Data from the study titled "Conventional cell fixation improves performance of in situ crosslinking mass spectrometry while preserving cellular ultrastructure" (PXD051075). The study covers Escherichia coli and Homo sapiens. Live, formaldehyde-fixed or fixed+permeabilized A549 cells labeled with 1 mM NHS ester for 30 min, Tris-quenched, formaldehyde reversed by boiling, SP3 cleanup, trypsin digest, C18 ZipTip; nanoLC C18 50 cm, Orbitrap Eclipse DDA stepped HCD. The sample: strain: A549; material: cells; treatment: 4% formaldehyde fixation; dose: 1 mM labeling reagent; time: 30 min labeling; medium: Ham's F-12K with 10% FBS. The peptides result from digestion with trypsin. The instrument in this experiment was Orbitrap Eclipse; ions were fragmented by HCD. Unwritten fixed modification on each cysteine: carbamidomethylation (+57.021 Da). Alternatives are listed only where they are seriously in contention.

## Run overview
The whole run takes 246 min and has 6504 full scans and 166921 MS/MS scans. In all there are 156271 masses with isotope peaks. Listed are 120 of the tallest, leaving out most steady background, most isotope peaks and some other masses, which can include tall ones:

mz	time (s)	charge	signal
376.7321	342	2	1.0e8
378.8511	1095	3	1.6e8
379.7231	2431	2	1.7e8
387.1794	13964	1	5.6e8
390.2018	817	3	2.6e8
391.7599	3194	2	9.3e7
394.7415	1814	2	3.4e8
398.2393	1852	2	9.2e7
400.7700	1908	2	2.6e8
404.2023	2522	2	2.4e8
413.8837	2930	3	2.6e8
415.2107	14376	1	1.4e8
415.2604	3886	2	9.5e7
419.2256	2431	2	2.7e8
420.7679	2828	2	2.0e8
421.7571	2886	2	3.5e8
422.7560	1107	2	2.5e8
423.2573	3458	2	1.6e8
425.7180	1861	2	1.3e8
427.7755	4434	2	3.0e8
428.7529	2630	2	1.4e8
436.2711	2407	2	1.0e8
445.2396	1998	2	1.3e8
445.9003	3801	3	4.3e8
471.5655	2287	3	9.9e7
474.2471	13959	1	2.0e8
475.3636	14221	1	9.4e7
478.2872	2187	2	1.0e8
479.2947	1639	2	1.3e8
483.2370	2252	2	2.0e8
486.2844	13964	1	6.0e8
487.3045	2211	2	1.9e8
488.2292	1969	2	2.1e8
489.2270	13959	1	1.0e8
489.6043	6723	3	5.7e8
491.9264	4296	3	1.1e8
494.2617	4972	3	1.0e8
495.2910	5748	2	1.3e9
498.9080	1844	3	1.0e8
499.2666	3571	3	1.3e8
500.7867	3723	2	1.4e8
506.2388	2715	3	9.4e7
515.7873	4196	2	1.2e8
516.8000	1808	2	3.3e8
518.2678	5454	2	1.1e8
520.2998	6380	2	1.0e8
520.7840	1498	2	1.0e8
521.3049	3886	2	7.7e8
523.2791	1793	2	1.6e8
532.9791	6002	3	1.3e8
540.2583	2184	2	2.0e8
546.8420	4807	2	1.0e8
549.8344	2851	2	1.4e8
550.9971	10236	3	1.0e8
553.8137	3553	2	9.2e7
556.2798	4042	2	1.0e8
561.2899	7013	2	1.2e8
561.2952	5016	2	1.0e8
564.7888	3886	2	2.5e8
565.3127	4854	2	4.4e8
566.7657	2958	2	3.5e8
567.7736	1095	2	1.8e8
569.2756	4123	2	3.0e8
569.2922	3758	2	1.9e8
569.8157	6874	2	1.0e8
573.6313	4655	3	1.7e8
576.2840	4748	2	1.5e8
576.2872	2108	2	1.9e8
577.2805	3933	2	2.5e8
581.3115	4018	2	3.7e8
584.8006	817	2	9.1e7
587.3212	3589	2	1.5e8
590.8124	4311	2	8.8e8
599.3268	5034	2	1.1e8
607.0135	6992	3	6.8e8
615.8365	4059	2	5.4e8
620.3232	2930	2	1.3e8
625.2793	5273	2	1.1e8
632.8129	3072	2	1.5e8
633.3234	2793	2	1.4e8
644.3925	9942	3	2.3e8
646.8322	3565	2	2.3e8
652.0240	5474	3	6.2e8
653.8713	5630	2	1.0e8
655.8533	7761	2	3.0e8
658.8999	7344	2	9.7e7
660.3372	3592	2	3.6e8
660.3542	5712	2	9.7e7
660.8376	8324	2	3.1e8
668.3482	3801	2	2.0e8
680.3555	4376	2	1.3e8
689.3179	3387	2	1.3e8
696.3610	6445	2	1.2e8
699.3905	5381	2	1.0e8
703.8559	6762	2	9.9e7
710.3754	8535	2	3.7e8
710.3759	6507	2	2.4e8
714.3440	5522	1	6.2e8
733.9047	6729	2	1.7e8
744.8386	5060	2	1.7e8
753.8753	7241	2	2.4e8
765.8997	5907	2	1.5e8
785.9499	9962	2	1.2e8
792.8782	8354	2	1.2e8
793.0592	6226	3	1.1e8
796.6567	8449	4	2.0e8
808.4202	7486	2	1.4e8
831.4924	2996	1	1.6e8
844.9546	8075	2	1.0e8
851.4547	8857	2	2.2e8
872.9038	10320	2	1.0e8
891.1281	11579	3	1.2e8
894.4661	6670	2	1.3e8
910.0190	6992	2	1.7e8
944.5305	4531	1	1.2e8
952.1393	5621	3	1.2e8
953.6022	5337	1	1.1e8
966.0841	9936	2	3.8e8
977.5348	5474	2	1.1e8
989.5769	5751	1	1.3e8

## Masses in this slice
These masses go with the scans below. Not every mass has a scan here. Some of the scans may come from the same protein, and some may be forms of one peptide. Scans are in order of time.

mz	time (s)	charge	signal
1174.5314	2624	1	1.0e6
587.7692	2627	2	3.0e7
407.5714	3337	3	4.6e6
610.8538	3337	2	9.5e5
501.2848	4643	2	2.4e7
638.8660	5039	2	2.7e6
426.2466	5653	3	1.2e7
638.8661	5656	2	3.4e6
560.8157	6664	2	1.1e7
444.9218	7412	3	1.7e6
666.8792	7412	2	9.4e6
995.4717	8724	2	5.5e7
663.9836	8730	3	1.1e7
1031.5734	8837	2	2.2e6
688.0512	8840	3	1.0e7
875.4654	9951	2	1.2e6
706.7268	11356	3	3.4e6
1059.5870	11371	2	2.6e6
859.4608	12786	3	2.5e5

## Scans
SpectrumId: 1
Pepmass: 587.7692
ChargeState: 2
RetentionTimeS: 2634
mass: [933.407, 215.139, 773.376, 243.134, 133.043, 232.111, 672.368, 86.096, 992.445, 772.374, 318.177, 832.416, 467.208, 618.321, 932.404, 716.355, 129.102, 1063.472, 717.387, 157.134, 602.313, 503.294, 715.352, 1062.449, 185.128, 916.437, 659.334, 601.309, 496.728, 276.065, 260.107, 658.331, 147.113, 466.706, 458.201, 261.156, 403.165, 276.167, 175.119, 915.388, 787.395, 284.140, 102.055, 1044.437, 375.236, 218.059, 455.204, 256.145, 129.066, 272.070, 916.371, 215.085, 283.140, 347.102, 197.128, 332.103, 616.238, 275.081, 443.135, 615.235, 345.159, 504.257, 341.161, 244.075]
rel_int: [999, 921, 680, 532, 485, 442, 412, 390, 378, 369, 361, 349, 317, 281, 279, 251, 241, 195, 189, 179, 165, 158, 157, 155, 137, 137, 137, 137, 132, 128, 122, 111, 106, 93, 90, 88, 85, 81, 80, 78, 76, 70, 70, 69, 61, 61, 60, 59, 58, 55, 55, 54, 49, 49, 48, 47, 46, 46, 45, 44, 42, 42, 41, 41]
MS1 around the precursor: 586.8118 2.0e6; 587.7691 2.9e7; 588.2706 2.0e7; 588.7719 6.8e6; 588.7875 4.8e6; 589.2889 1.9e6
Peptide: LECGGGPWGNK (0.99)
From: Aldehyde dehydrogenase 1A1 (ALDH1A1, P00352)
What each peak is: y1 = 147.113, y2 = 261.156, y3 = 318.177, y4 = 504.257, y5 = 601.309, y6 = 658.331, y7 = 715.352, y8 = 772.374, y9 = 932.404, y9^2 = 466.706, b2 = 243.134, b3 = 403.165, y1-H2O = 129.102, a2 = 215.139, internal CGG = 275.081, internal CGGG = 332.103, internal GPW = 341.161, internal ECG = 347.102, internal PWGN = 455.204, immonium L/I = 86.096, immonium E = 102.055, immonium C(cam) = 133.043

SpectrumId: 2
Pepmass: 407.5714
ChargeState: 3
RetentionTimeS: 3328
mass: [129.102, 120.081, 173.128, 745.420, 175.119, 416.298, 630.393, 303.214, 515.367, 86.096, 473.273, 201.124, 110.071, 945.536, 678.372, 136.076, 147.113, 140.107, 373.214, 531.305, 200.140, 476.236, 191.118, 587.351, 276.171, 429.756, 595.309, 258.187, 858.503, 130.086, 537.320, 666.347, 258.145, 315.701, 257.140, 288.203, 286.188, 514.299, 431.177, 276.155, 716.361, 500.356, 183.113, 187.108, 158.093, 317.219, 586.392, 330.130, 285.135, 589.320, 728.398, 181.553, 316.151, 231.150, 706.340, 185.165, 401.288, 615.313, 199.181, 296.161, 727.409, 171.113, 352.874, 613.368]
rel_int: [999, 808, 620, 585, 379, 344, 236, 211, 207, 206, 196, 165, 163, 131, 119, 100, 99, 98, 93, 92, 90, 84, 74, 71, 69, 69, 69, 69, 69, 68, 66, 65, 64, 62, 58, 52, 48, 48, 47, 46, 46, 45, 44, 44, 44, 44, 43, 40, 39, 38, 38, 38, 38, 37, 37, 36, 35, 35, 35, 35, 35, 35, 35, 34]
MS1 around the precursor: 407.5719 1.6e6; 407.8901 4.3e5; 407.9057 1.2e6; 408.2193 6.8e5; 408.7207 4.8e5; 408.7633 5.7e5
Peptide: FKSLDDVIKR (0.99)
From: Aldehyde dehydrogenase 1A1 (ALDH1A1, P00352)
What each peak is: y1 = 175.119, y2 = 303.214, y3 = 416.298, y4 = 515.367, y4^2 = 258.187, y5 = 630.393, y5^2 = 315.701, y6 = 745.420, y6^2 = 373.214, y7 = 858.503, y7^2 = 429.756, y8 = 945.536, y8^2 = 473.273, y9^2 = 537.320, b2 = 276.171, b5^2 = 296.161, b6 = 706.340, y1-NH3 = 158.093, y2-NH3 = 286.188, y3-NH3^2 = 200.140, y5-NH3 = 613.368, y6-H2O = 727.409, y6-NH3 = 728.398, internal SL-CO = 173.128, internal SL-H2O = 183.113, internal SL = 201.124, internal SLD = 316.151, internal DDV = 330.130, internal SLDD = 431.177, immonium L/I = 86.096, immonium F = 120.081

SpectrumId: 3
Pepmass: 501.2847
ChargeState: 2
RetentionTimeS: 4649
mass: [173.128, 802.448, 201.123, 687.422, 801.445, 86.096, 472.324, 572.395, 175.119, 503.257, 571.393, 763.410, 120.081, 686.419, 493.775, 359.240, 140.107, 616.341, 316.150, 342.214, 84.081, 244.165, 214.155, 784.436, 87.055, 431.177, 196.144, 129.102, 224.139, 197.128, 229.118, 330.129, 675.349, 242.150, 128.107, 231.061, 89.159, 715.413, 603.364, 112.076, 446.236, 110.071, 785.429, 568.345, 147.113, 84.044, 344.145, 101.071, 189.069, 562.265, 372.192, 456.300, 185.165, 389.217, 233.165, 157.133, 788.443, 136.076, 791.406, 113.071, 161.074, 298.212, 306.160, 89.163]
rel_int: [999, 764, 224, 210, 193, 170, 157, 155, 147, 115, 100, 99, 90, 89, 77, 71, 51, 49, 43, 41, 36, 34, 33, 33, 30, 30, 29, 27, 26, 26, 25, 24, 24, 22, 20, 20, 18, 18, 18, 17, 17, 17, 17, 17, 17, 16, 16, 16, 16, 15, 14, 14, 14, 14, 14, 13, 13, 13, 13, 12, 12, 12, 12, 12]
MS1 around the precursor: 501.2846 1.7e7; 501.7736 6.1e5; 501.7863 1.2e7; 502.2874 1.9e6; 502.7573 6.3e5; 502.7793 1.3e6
Peptide: SLDDVIK(prop)R (0.90)
From: Aldehyde dehydrogenase 1A1 (ALDH1A1, P00352)
What each peak is: y1 = 175.119, y2 = 359.240, y3 = 472.324, y4 = 571.393, y5 = 686.419, y6 = 801.445, b2 = 201.123, b3 = 316.150, b4 = 431.177, y2-NH3 = 342.214, a2 = 173.128, internal LD = 229.118, internal DD = 231.061, internal IK(prop) = 298.212, internal DDV = 330.129, internal LDD = 344.145, immonium L/I = 86.096

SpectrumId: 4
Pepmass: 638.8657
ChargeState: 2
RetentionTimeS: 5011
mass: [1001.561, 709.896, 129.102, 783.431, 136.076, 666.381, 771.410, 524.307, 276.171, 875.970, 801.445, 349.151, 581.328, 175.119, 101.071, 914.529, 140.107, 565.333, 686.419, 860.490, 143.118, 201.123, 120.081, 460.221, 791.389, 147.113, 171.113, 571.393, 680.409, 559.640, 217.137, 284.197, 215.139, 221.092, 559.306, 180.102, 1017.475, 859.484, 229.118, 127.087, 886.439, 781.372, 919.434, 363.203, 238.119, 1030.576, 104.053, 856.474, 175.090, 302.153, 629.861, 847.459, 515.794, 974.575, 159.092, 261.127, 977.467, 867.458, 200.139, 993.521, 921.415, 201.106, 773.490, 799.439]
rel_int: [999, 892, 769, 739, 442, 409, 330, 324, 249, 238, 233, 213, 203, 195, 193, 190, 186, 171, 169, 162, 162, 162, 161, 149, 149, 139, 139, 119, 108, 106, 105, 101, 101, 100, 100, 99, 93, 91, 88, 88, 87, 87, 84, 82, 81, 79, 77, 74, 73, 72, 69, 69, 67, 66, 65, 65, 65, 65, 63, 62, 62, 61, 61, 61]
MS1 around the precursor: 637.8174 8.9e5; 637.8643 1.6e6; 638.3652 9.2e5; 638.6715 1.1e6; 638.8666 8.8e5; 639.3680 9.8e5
Against scan 2, the neutral mass is about 56.02 Da heavier. The peaks in common include scan 2's b2 and y1. Shifted by that mass: scan 2's y4 to 571.393, y5 to 686.419, y6 to 801.445, y7 to 914.529, y8 to 1001.561.
Peptide: FKSLDDVIK(prop)R (0.90)
From: Aldehyde dehydrogenase 1A1 (ALDH1A1, P00352)
What each peak is: y1 = 175.119, y4 = 571.393, y5 = 686.419, y6 = 801.445, y7 = 914.529, y8 = 1001.561, y9^2 = 565.333, b2 = 276.171, b3 = 363.203, y6-H2O = 783.431, prec-H2O^2 = 629.861, immonium F = 120.081

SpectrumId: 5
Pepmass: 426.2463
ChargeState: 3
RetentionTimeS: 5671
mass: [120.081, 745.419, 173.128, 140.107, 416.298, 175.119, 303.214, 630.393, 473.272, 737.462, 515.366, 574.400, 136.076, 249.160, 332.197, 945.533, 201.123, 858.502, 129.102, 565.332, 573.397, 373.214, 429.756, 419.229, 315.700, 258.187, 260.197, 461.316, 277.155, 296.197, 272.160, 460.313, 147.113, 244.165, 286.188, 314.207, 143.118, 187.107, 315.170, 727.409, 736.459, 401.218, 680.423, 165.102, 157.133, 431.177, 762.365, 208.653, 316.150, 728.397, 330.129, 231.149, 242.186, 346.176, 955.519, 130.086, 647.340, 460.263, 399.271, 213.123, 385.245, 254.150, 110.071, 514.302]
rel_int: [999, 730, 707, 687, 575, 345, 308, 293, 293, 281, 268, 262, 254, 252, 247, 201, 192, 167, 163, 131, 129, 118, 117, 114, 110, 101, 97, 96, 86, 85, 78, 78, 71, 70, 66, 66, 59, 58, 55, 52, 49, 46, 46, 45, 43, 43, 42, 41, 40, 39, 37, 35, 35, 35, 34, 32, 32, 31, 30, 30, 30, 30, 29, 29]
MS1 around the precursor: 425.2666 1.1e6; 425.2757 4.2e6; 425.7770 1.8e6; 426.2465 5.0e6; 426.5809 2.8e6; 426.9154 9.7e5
Against scan 2, this peptide measures about 56.02 Da heavier. Recurring here: that scan's y5, y5^2, y6, y6^2, y7, y7^2, y8 and y8^2. Moved by the same mass, divided by the ion's charge: that scan's b2 to 332.197, b6 to 762.365, y9^2 to 565.332.
Peptide: FK(prop)SLDDVIKR (0.90)
From: Aldehyde dehydrogenase 1A1 (ALDH1A1, P00352)
What each peak is: y1 = 175.119, y2 = 303.214, y3 = 416.298, y3^2 = 208.653, y4 = 515.366, y4^2 = 258.187, y5 = 630.393, y5^2 = 315.700, y6 = 745.419, y6^2 = 373.214, y7 = 858.502, y7^2 = 429.756, y8 = 945.533, y8^2 = 473.272, y9^2 = 565.332, b2 = 332.197, b3 = 419.229, b5 = 647.340, b6 = 762.365, y2-NH3 = 286.188, y3-NH3 = 399.271, y6-H2O = 727.409, y6-NH3 = 728.397, b2-NH3 = 315.170, b3-H2O = 401.218, b4-H2O = 514.302, internal SL-CO = 173.128, internal SL = 201.123, internal IK = 242.186, internal K(prop)S-CO = 244.165, internal K(prop)S-H2O = 254.150, internal K(prop)S = 272.160, internal SLD = 316.150, internal DDV = 330.129, internal K(prop)SL = 385.245, internal SLDD = 431.177, immonium F = 120.081

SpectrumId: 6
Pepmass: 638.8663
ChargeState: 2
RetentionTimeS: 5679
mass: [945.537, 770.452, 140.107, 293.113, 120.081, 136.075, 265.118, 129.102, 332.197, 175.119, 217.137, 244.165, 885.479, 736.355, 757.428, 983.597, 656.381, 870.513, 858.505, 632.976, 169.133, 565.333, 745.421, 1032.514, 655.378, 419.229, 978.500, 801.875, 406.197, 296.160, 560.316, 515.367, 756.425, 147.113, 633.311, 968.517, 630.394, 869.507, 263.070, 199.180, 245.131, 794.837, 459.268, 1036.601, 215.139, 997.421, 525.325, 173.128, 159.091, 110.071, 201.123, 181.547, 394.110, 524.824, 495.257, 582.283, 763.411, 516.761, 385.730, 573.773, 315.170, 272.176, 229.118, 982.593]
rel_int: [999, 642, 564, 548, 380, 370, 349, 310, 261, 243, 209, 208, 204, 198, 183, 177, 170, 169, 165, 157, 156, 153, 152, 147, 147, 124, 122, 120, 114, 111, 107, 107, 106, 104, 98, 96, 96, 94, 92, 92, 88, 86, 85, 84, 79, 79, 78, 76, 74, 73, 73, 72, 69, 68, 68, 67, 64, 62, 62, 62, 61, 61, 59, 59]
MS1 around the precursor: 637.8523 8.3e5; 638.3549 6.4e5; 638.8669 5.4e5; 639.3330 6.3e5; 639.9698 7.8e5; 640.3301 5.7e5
Same neutral mass as scan 5, at another charge and at about the same time. The peaks in common include that scan's b3, y1, y4, y5, y6, y7, y8 and y9^2.
Peptide: FK(prop)SLDDVIKR (0.90)
From: Aldehyde dehydrogenase 1A1 (ALDH1A1, P00352)
What each peak is: y1 = 175.119, y4 = 515.367, y5 = 630.394, y6 = 745.421, y7 = 858.505, y8 = 945.537, y9^2 = 565.333, b2 = 332.197, b3 = 419.229, b2-NH3 = 315.170, immonium F = 120.081

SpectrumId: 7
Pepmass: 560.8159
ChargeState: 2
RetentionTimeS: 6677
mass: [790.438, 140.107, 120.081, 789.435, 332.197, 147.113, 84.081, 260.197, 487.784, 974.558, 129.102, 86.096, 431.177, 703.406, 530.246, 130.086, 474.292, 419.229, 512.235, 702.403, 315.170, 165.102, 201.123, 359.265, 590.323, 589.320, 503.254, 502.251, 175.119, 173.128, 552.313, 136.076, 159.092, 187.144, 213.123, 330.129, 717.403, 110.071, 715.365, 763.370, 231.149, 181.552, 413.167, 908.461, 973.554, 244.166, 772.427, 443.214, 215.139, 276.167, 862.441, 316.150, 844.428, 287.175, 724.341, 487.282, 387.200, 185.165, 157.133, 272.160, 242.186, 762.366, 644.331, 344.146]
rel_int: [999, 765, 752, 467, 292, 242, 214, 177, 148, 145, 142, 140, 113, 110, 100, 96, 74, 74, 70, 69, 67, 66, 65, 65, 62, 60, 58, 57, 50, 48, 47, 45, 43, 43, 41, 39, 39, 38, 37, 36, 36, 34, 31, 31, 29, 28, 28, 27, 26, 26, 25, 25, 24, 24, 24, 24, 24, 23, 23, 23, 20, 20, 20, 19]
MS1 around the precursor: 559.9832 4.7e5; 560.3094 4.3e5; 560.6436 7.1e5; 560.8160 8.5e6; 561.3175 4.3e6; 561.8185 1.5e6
Against scan 5, this peptide measures about 156.10 Da lighter. The peaks in common include that scan's b2, b3 and b6. Moved by the same mass: that scan's y2 to 147.113 (y1 here), y3 to 260.197 (y2 here), y4 to 359.265 (y3 here), y5 to 474.292 (y4 here), y6 to 589.320 (y5 here).
Peptide: FK(prop)SLDDVIK (0.90)
From: Aldehyde dehydrogenase 1A1 (ALDH1A1, P00352)
What each peak is: y1 = 147.113, y2 = 260.197, y3 = 359.265, y4 = 474.292, y5 = 589.320, y6 = 702.403, y7 = 789.435, y8 = 973.554, y8^2 = 487.282, b2 = 332.197, b3 = 419.229, b6 = 762.366, y1-H2O = 129.102, y1-NH3 = 130.086, y2-H2O = 242.186, b2-NH3 = 315.170, internal SLD = 316.150, internal DDV = 330.129, internal LDD = 344.146, internal SLDD = 431.177, internal LDDV = 443.214, immonium K-NH3 = 84.081, immonium L/I = 86.096, immonium F = 120.081

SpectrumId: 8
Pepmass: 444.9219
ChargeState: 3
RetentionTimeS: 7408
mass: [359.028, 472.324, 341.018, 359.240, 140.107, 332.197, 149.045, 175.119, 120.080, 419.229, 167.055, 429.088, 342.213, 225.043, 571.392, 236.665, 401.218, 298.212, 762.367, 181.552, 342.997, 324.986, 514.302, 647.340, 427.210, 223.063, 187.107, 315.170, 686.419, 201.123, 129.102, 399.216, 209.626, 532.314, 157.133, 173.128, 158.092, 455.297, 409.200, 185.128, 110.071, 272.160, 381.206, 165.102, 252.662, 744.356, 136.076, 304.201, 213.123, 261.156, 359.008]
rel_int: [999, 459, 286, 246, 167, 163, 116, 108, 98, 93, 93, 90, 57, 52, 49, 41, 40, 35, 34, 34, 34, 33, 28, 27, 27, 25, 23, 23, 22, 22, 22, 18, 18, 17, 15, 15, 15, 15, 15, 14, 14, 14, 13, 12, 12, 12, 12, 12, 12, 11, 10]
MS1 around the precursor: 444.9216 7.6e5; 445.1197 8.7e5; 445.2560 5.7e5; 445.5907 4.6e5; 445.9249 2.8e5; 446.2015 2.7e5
Compared with scan 6, this peptide measures about 56.03 Da heavier. The peaks in common include that scan's b2, b3 and y1. Moved by the same mass: scan 6's y4 to 571.392, y5 to 686.419.
Peptide: FK(prop)SLDDVIK(prop)R (0.90)
From: Aldehyde dehydrogenase 1A1 (ALDH1A1, P00352)
What each peak is: y1 = 175.119, y2 = 359.240, y3 = 472.324, y3^2 = 236.665, y4 = 571.392, y5 = 686.419, b2 = 332.197, b3 = 419.229, b4 = 532.314, b5 = 647.340, b6 = 762.367, y1-NH3 = 158.092, y2-NH3 = 342.213, y3-NH3 = 455.297, b2-NH3 = 315.170, b3-H2O = 401.218, b4-H2O = 514.302, b6-H2O = 744.356, a2 = 304.201, internal SL-CO = 173.128, internal SL = 201.123, internal K(prop)S = 272.160, internal IK(prop) = 298.212, immonium F = 120.080

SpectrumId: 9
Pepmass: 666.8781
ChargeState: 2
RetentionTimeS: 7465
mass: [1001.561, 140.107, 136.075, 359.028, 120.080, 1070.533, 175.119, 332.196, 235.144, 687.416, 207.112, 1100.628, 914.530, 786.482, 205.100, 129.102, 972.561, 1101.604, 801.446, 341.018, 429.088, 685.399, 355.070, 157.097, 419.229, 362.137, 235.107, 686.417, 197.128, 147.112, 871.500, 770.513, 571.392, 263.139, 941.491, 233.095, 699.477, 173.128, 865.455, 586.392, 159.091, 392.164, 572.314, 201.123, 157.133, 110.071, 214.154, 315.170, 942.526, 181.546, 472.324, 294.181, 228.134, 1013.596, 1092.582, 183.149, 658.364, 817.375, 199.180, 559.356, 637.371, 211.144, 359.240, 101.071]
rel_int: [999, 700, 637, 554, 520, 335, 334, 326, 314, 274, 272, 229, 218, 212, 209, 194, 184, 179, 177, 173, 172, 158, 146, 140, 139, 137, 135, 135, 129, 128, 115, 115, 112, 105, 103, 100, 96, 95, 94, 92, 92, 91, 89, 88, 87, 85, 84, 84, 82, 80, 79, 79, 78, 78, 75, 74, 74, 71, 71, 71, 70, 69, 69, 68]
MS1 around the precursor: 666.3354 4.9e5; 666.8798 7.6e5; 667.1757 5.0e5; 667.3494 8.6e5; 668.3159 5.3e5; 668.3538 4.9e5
Same neutral mass as scan 8, at another charge. Recurring here: that scan's b2, b3, y1, y2, y3, y4 and y5.
Peptide: FK(prop)SLDDVIK(prop)R (0.90)
From: Aldehyde dehydrogenase 1A1 (ALDH1A1, P00352)
What each peak is: y1 = 175.119, y2 = 359.240, y3 = 472.324, y4 = 571.392, y5 = 686.417, y6 = 801.446, y7 = 914.530, y8 = 1001.561, b2 = 332.196, b3 = 419.229, b2-NH3 = 315.170, prec-NH3^2 = 658.364, immonium F = 120.080

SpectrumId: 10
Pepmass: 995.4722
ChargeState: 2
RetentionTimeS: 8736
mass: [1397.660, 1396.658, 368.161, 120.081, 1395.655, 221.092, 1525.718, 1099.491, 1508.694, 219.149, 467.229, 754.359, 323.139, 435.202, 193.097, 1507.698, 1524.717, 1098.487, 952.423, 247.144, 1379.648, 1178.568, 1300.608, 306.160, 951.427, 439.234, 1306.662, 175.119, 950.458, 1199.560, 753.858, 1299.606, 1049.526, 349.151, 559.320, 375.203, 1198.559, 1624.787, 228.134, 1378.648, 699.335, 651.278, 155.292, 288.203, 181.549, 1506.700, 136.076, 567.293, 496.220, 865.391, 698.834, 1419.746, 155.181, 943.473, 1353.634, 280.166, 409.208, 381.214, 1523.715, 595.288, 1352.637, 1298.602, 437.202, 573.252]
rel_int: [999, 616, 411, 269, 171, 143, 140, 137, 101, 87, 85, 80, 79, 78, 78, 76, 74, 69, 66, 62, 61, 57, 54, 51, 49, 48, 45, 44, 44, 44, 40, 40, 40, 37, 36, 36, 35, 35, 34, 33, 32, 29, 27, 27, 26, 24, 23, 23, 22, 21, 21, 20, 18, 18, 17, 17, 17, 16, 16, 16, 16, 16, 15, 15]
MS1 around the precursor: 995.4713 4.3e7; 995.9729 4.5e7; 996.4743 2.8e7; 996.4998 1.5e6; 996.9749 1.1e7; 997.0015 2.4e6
Peptide: GYFVQPTVFSNVTDEMR (0.99)
From: Aldehyde dehydrogenase 1A1 (ALDH1A1, P00352)
What each peak is: y1 = 175.119, y2 = 306.160, y3 = 435.202, y5 = 651.278, y8 = 951.427, y9 = 1098.487, y11 = 1298.602, y12 = 1395.655, y13 = 1523.715, b2 = 221.092, b3 = 368.161, b4 = 467.229, b5 = 595.288, y13-NH3 = 1506.700, a2 = 193.097, a4 = 439.234, a5 = 567.293, internal FSN = 349.151, internal FVQ = 375.203, immonium F = 120.081, immonium Y = 136.076

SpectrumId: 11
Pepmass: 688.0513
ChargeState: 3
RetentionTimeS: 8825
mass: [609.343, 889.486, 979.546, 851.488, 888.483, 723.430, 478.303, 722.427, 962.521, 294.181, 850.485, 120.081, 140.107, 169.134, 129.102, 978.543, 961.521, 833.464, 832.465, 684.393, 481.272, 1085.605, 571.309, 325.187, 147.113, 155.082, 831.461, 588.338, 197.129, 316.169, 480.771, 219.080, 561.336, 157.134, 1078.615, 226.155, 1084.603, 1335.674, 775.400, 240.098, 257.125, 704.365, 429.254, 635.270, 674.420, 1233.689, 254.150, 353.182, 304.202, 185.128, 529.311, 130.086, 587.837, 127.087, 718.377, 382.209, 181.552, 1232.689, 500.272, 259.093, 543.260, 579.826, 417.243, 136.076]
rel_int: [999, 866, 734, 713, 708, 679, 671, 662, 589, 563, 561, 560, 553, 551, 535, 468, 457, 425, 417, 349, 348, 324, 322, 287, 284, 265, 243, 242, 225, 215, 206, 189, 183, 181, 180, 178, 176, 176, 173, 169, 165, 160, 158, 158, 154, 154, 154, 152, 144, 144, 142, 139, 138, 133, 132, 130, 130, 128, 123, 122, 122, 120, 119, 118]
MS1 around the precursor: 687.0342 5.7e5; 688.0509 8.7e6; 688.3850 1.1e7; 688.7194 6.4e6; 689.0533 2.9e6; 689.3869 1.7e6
Peptide: IAKEEIFGPVQQIMK(prop)FK (0.90)
From: Aldehyde dehydrogenase 1A1 (ALDH1A1, P00352)
What each peak is: y1 = 147.113, y2 = 294.181, y3 = 478.303, y4 = 609.343, y5 = 722.427, y6 = 850.485, y7 = 978.543, y9^2 = 587.837, b2 = 185.128, b5 = 571.309, b6 = 684.393, b7 = 831.461, b8 = 888.483, b10 = 1084.603, y1-H2O = 129.102, y1-NH3 = 130.086, y6-NH3 = 833.464, y7-NH3 = 961.521, a2 = 157.134, internal GP-CO = 127.087, internal GP = 155.082, internal PV-CO = 169.134, internal PV = 197.129, internal GPV = 254.150, internal QQ = 257.125, internal EE = 259.093, internal MK(prop) = 316.169, internal PVQ = 325.187, internal GPVQ = 382.209, internal IMK(prop) = 429.254, internal KEEI = 500.272, immonium F = 120.081

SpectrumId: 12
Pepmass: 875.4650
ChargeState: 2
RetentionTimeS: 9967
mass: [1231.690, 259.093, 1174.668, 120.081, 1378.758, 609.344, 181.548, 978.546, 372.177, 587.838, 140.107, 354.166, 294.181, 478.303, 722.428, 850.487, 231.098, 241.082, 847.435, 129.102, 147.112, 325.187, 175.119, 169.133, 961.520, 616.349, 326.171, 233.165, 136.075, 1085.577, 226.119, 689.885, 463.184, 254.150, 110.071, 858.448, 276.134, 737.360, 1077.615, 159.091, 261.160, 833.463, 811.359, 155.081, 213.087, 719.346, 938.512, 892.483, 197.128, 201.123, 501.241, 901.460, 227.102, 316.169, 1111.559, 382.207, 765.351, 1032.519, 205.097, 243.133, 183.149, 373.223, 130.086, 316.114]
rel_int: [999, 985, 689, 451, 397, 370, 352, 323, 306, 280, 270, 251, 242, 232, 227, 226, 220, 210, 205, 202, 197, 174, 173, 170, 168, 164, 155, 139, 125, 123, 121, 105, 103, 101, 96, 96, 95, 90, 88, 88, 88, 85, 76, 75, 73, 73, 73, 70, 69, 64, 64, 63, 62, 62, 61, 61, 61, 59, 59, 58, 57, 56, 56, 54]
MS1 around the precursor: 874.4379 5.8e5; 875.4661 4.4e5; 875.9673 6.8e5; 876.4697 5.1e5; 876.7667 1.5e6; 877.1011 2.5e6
Compared with scan 11, the neutral mass is about 312.22 Da lighter. Recurring here: scan 11's y1, y2, y3, y4, y5, y6, y7 and y9^2. Moved by the same mass: scan 11's b5 to 259.093 (b2 here), b6 to 372.177 (b3 here).
Peptide: EEIFGPVQQIMK(prop)FK (0.90)
From: Aldehyde dehydrogenase 1A1 (ALDH1A1, P00352)
What each peak is: y1 = 147.112, y2 = 294.181, y3 = 478.303, y4 = 609.344, y5 = 722.428, y6 = 850.487, y7 = 978.546, y8 = 1077.615, y9 = 1174.668, y9^2 = 587.838, y10 = 1231.690, y10^2 = 616.349, y11 = 1378.758, y11^2 = 689.885, b2 = 259.093, b3 = 372.177, y1-H2O = 129.102, y1-NH3 = 130.086, y6-NH3 = 833.463, y7-NH3 = 961.520, b2-H2O = 241.082, b3-H2O = 354.166, b4-H2O = 501.241, a2 = 231.098, internal GP = 155.081, internal PV-CO = 169.133, internal PV = 197.128, internal FG = 205.097, internal IF-CO = 233.165, internal EI = 243.133, internal GPV = 254.150, internal IF = 261.160, internal MK(prop) = 316.169, internal PVQ = 325.187, internal GPVQ = 382.207, immonium F = 120.081

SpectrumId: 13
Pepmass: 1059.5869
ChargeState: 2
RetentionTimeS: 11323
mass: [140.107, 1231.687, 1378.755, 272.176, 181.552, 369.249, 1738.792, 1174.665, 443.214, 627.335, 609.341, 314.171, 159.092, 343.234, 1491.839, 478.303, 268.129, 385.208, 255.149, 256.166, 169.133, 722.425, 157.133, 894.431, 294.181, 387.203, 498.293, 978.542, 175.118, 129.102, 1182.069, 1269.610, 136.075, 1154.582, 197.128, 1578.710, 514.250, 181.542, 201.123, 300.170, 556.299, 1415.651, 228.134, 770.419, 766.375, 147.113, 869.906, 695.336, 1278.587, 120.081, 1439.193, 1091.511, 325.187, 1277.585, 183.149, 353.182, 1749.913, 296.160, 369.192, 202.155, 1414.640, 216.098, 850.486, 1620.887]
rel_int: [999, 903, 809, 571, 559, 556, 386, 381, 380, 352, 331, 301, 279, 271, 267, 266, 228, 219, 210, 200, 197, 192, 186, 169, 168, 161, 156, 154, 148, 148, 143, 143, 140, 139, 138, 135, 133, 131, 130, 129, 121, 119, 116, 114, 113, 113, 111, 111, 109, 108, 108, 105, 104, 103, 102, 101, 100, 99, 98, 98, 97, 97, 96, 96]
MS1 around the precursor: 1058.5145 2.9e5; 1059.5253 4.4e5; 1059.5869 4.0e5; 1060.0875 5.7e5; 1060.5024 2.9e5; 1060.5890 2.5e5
Relative to scan 11, the neutral mass is about 56.03 Da heavier. Shared peaks include that scan's y1, y2, y3, y4, y5, y6 and y7. Moved by the same mass: that scan's b5 to 627.335.
Peptide: IAK(prop)EEIFGPVQQIMK(prop)FK (0.90)
From: Aldehyde dehydrogenase 1A1 (ALDH1A1, P00352)
What each peak is: y1 = 147.113, y2 = 294.181, y3 = 478.303, y4 = 609.341, y5 = 722.425, y6 = 850.486, y7 = 978.542, y9 = 1174.665, y10 = 1231.687, y11 = 1378.755, y12 = 1491.839, y13 = 1620.887, y14 = 1749.913, b3 = 369.249, b4 = 498.293, b5 = 627.335, y1-H2O = 129.102, a2 = 157.133, internal PVQ = 325.187, internal AK(prop)E = 385.208, internal K(prop)EE = 443.214, internal AK(prop)EE = 514.250, internal K(prop)EEI = 556.299, immonium F = 120.081

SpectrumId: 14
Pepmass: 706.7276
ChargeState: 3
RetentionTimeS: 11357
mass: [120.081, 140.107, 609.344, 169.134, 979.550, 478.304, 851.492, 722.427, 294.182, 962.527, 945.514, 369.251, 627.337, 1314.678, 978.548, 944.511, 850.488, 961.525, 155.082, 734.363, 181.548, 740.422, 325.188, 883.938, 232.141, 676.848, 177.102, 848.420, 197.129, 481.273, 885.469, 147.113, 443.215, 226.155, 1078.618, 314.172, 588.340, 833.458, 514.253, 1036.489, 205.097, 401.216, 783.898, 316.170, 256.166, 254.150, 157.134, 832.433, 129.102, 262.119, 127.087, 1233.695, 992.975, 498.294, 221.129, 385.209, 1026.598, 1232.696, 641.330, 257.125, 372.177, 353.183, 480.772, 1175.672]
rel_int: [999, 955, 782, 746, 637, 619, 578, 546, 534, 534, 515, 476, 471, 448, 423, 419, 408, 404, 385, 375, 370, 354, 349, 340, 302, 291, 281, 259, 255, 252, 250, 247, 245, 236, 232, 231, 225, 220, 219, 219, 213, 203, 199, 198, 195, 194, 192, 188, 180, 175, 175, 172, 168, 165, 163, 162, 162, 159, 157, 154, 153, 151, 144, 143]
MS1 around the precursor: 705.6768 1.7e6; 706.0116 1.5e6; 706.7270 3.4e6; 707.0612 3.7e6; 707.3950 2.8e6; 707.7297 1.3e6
Same neutral mass as scan 13, at another charge. Shared peaks include scan 13's b5, y1, y2, y3, y4, y5, y6 and y7.
Peptide: IAK(prop)EEIFGPVQQIMK(prop)FK (0.85)
From: Aldehyde dehydrogenase 1A1 (ALDH1A1, P00352)
What each peak is: y1 = 147.113, y2 = 294.182, y3 = 478.304, y4 = 609.344, y5 = 722.427, y6 = 850.488, y7 = 978.548, b3 = 369.251, b4 = 498.294, b5 = 627.337, b5^2 = 314.172, b6 = 740.422, b8 = 944.511, y1-H2O = 129.102, y6-NH3 = 833.458, y7-NH3 = 961.525, a2 = 157.134, internal GPV = 254.150, internal PVQ = 325.188, internal EEI = 372.177, internal AK(prop)E = 385.209, internal FGPV = 401.216, internal K(prop)EE = 443.215, internal AK(prop)EE = 514.253, immonium F = 120.081

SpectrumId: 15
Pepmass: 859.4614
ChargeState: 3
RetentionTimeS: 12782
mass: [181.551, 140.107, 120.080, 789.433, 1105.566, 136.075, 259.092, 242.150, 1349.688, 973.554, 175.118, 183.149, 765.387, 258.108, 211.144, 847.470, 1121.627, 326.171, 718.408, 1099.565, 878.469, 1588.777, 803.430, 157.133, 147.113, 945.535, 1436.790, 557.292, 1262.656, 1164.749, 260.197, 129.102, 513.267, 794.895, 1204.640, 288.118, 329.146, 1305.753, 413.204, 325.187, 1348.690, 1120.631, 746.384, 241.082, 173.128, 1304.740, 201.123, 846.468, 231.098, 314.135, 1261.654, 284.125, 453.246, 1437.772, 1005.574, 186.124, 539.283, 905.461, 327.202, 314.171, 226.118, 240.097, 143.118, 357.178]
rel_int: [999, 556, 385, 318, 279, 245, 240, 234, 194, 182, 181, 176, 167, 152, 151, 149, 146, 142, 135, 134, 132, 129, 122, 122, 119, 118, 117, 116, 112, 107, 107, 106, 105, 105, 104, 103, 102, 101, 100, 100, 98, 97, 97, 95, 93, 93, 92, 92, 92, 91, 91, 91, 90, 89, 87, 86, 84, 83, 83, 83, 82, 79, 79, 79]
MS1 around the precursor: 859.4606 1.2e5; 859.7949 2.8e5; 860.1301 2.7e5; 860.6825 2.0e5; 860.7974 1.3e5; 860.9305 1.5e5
Peptide: EEIFGPVQQIMK(prop)FK(prop)SLDDVIK (0.35)
From: Aldehyde dehydrogenase 1A1 (ALDH1A1, P00352), if the peptide is right
What each peak is: y1 = 147.113, y2 = 260.197, y7 = 789.433, y8 = 973.554, y9 = 1120.631, y10 = 1304.740, b2 = 259.092, y1-H2O = 129.102, b2-H2O = 241.082, a2 = 231.098, immonium F = 120.080, y10+i = 1305.753

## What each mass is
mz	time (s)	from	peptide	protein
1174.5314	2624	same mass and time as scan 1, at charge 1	LECGGGPWGNK	ALDH1A1
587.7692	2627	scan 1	LECGGGPWGNK	ALDH1A1
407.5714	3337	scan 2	FKSLDDVIKR	ALDH1A1
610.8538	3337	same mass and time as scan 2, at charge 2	FKSLDDVIKR	ALDH1A1
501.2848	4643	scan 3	SLDDVIK(prop)R	ALDH1A1
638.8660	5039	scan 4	FKSLDDVIK(prop)R	ALDH1A1
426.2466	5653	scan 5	FK(prop)SLDDVIKR	ALDH1A1
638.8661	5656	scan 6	FK(prop)SLDDVIKR	ALDH1A1
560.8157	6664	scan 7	FK(prop)SLDDVIK	ALDH1A1
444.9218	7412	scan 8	FK(prop)SLDDVIK(prop)R	ALDH1A1
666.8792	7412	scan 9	FK(prop)SLDDVIK(prop)R	ALDH1A1
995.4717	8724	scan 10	GYFVQPTVFSNVTDEMR	ALDH1A1
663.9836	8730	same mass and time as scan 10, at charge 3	GYFVQPTVFSNVTDEMR	ALDH1A1
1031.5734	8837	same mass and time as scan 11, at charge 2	IAKEEIFGPVQQIMK(prop)FK	ALDH1A1
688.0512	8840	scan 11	IAKEEIFGPVQQIMK(prop)FK	ALDH1A1
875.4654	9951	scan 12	EEIFGPVQQIMK(prop)FK	ALDH1A1
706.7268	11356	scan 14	IAK(prop)EEIFGPVQQIMK(prop)FK	ALDH1A1
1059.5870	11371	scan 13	IAK(prop)EEIFGPVQQIMK(prop)FK	ALDH1A1
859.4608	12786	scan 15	EEIFGPVQQIMK(prop)FK(prop)SLDDVIK (only a guess)	ALDH1A1, if the peptide is right

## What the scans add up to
- Scans 1, 2, 3, 4, 5, 6, 7, 8, 9, 10, 11, 12, 13 and 14: 7 peptides of Aldehyde dehydrogenase 1A1 (ALDH1A1, P00352). These scans cover residues 368-420 of its 501 residues. Scan 15 may belong here too.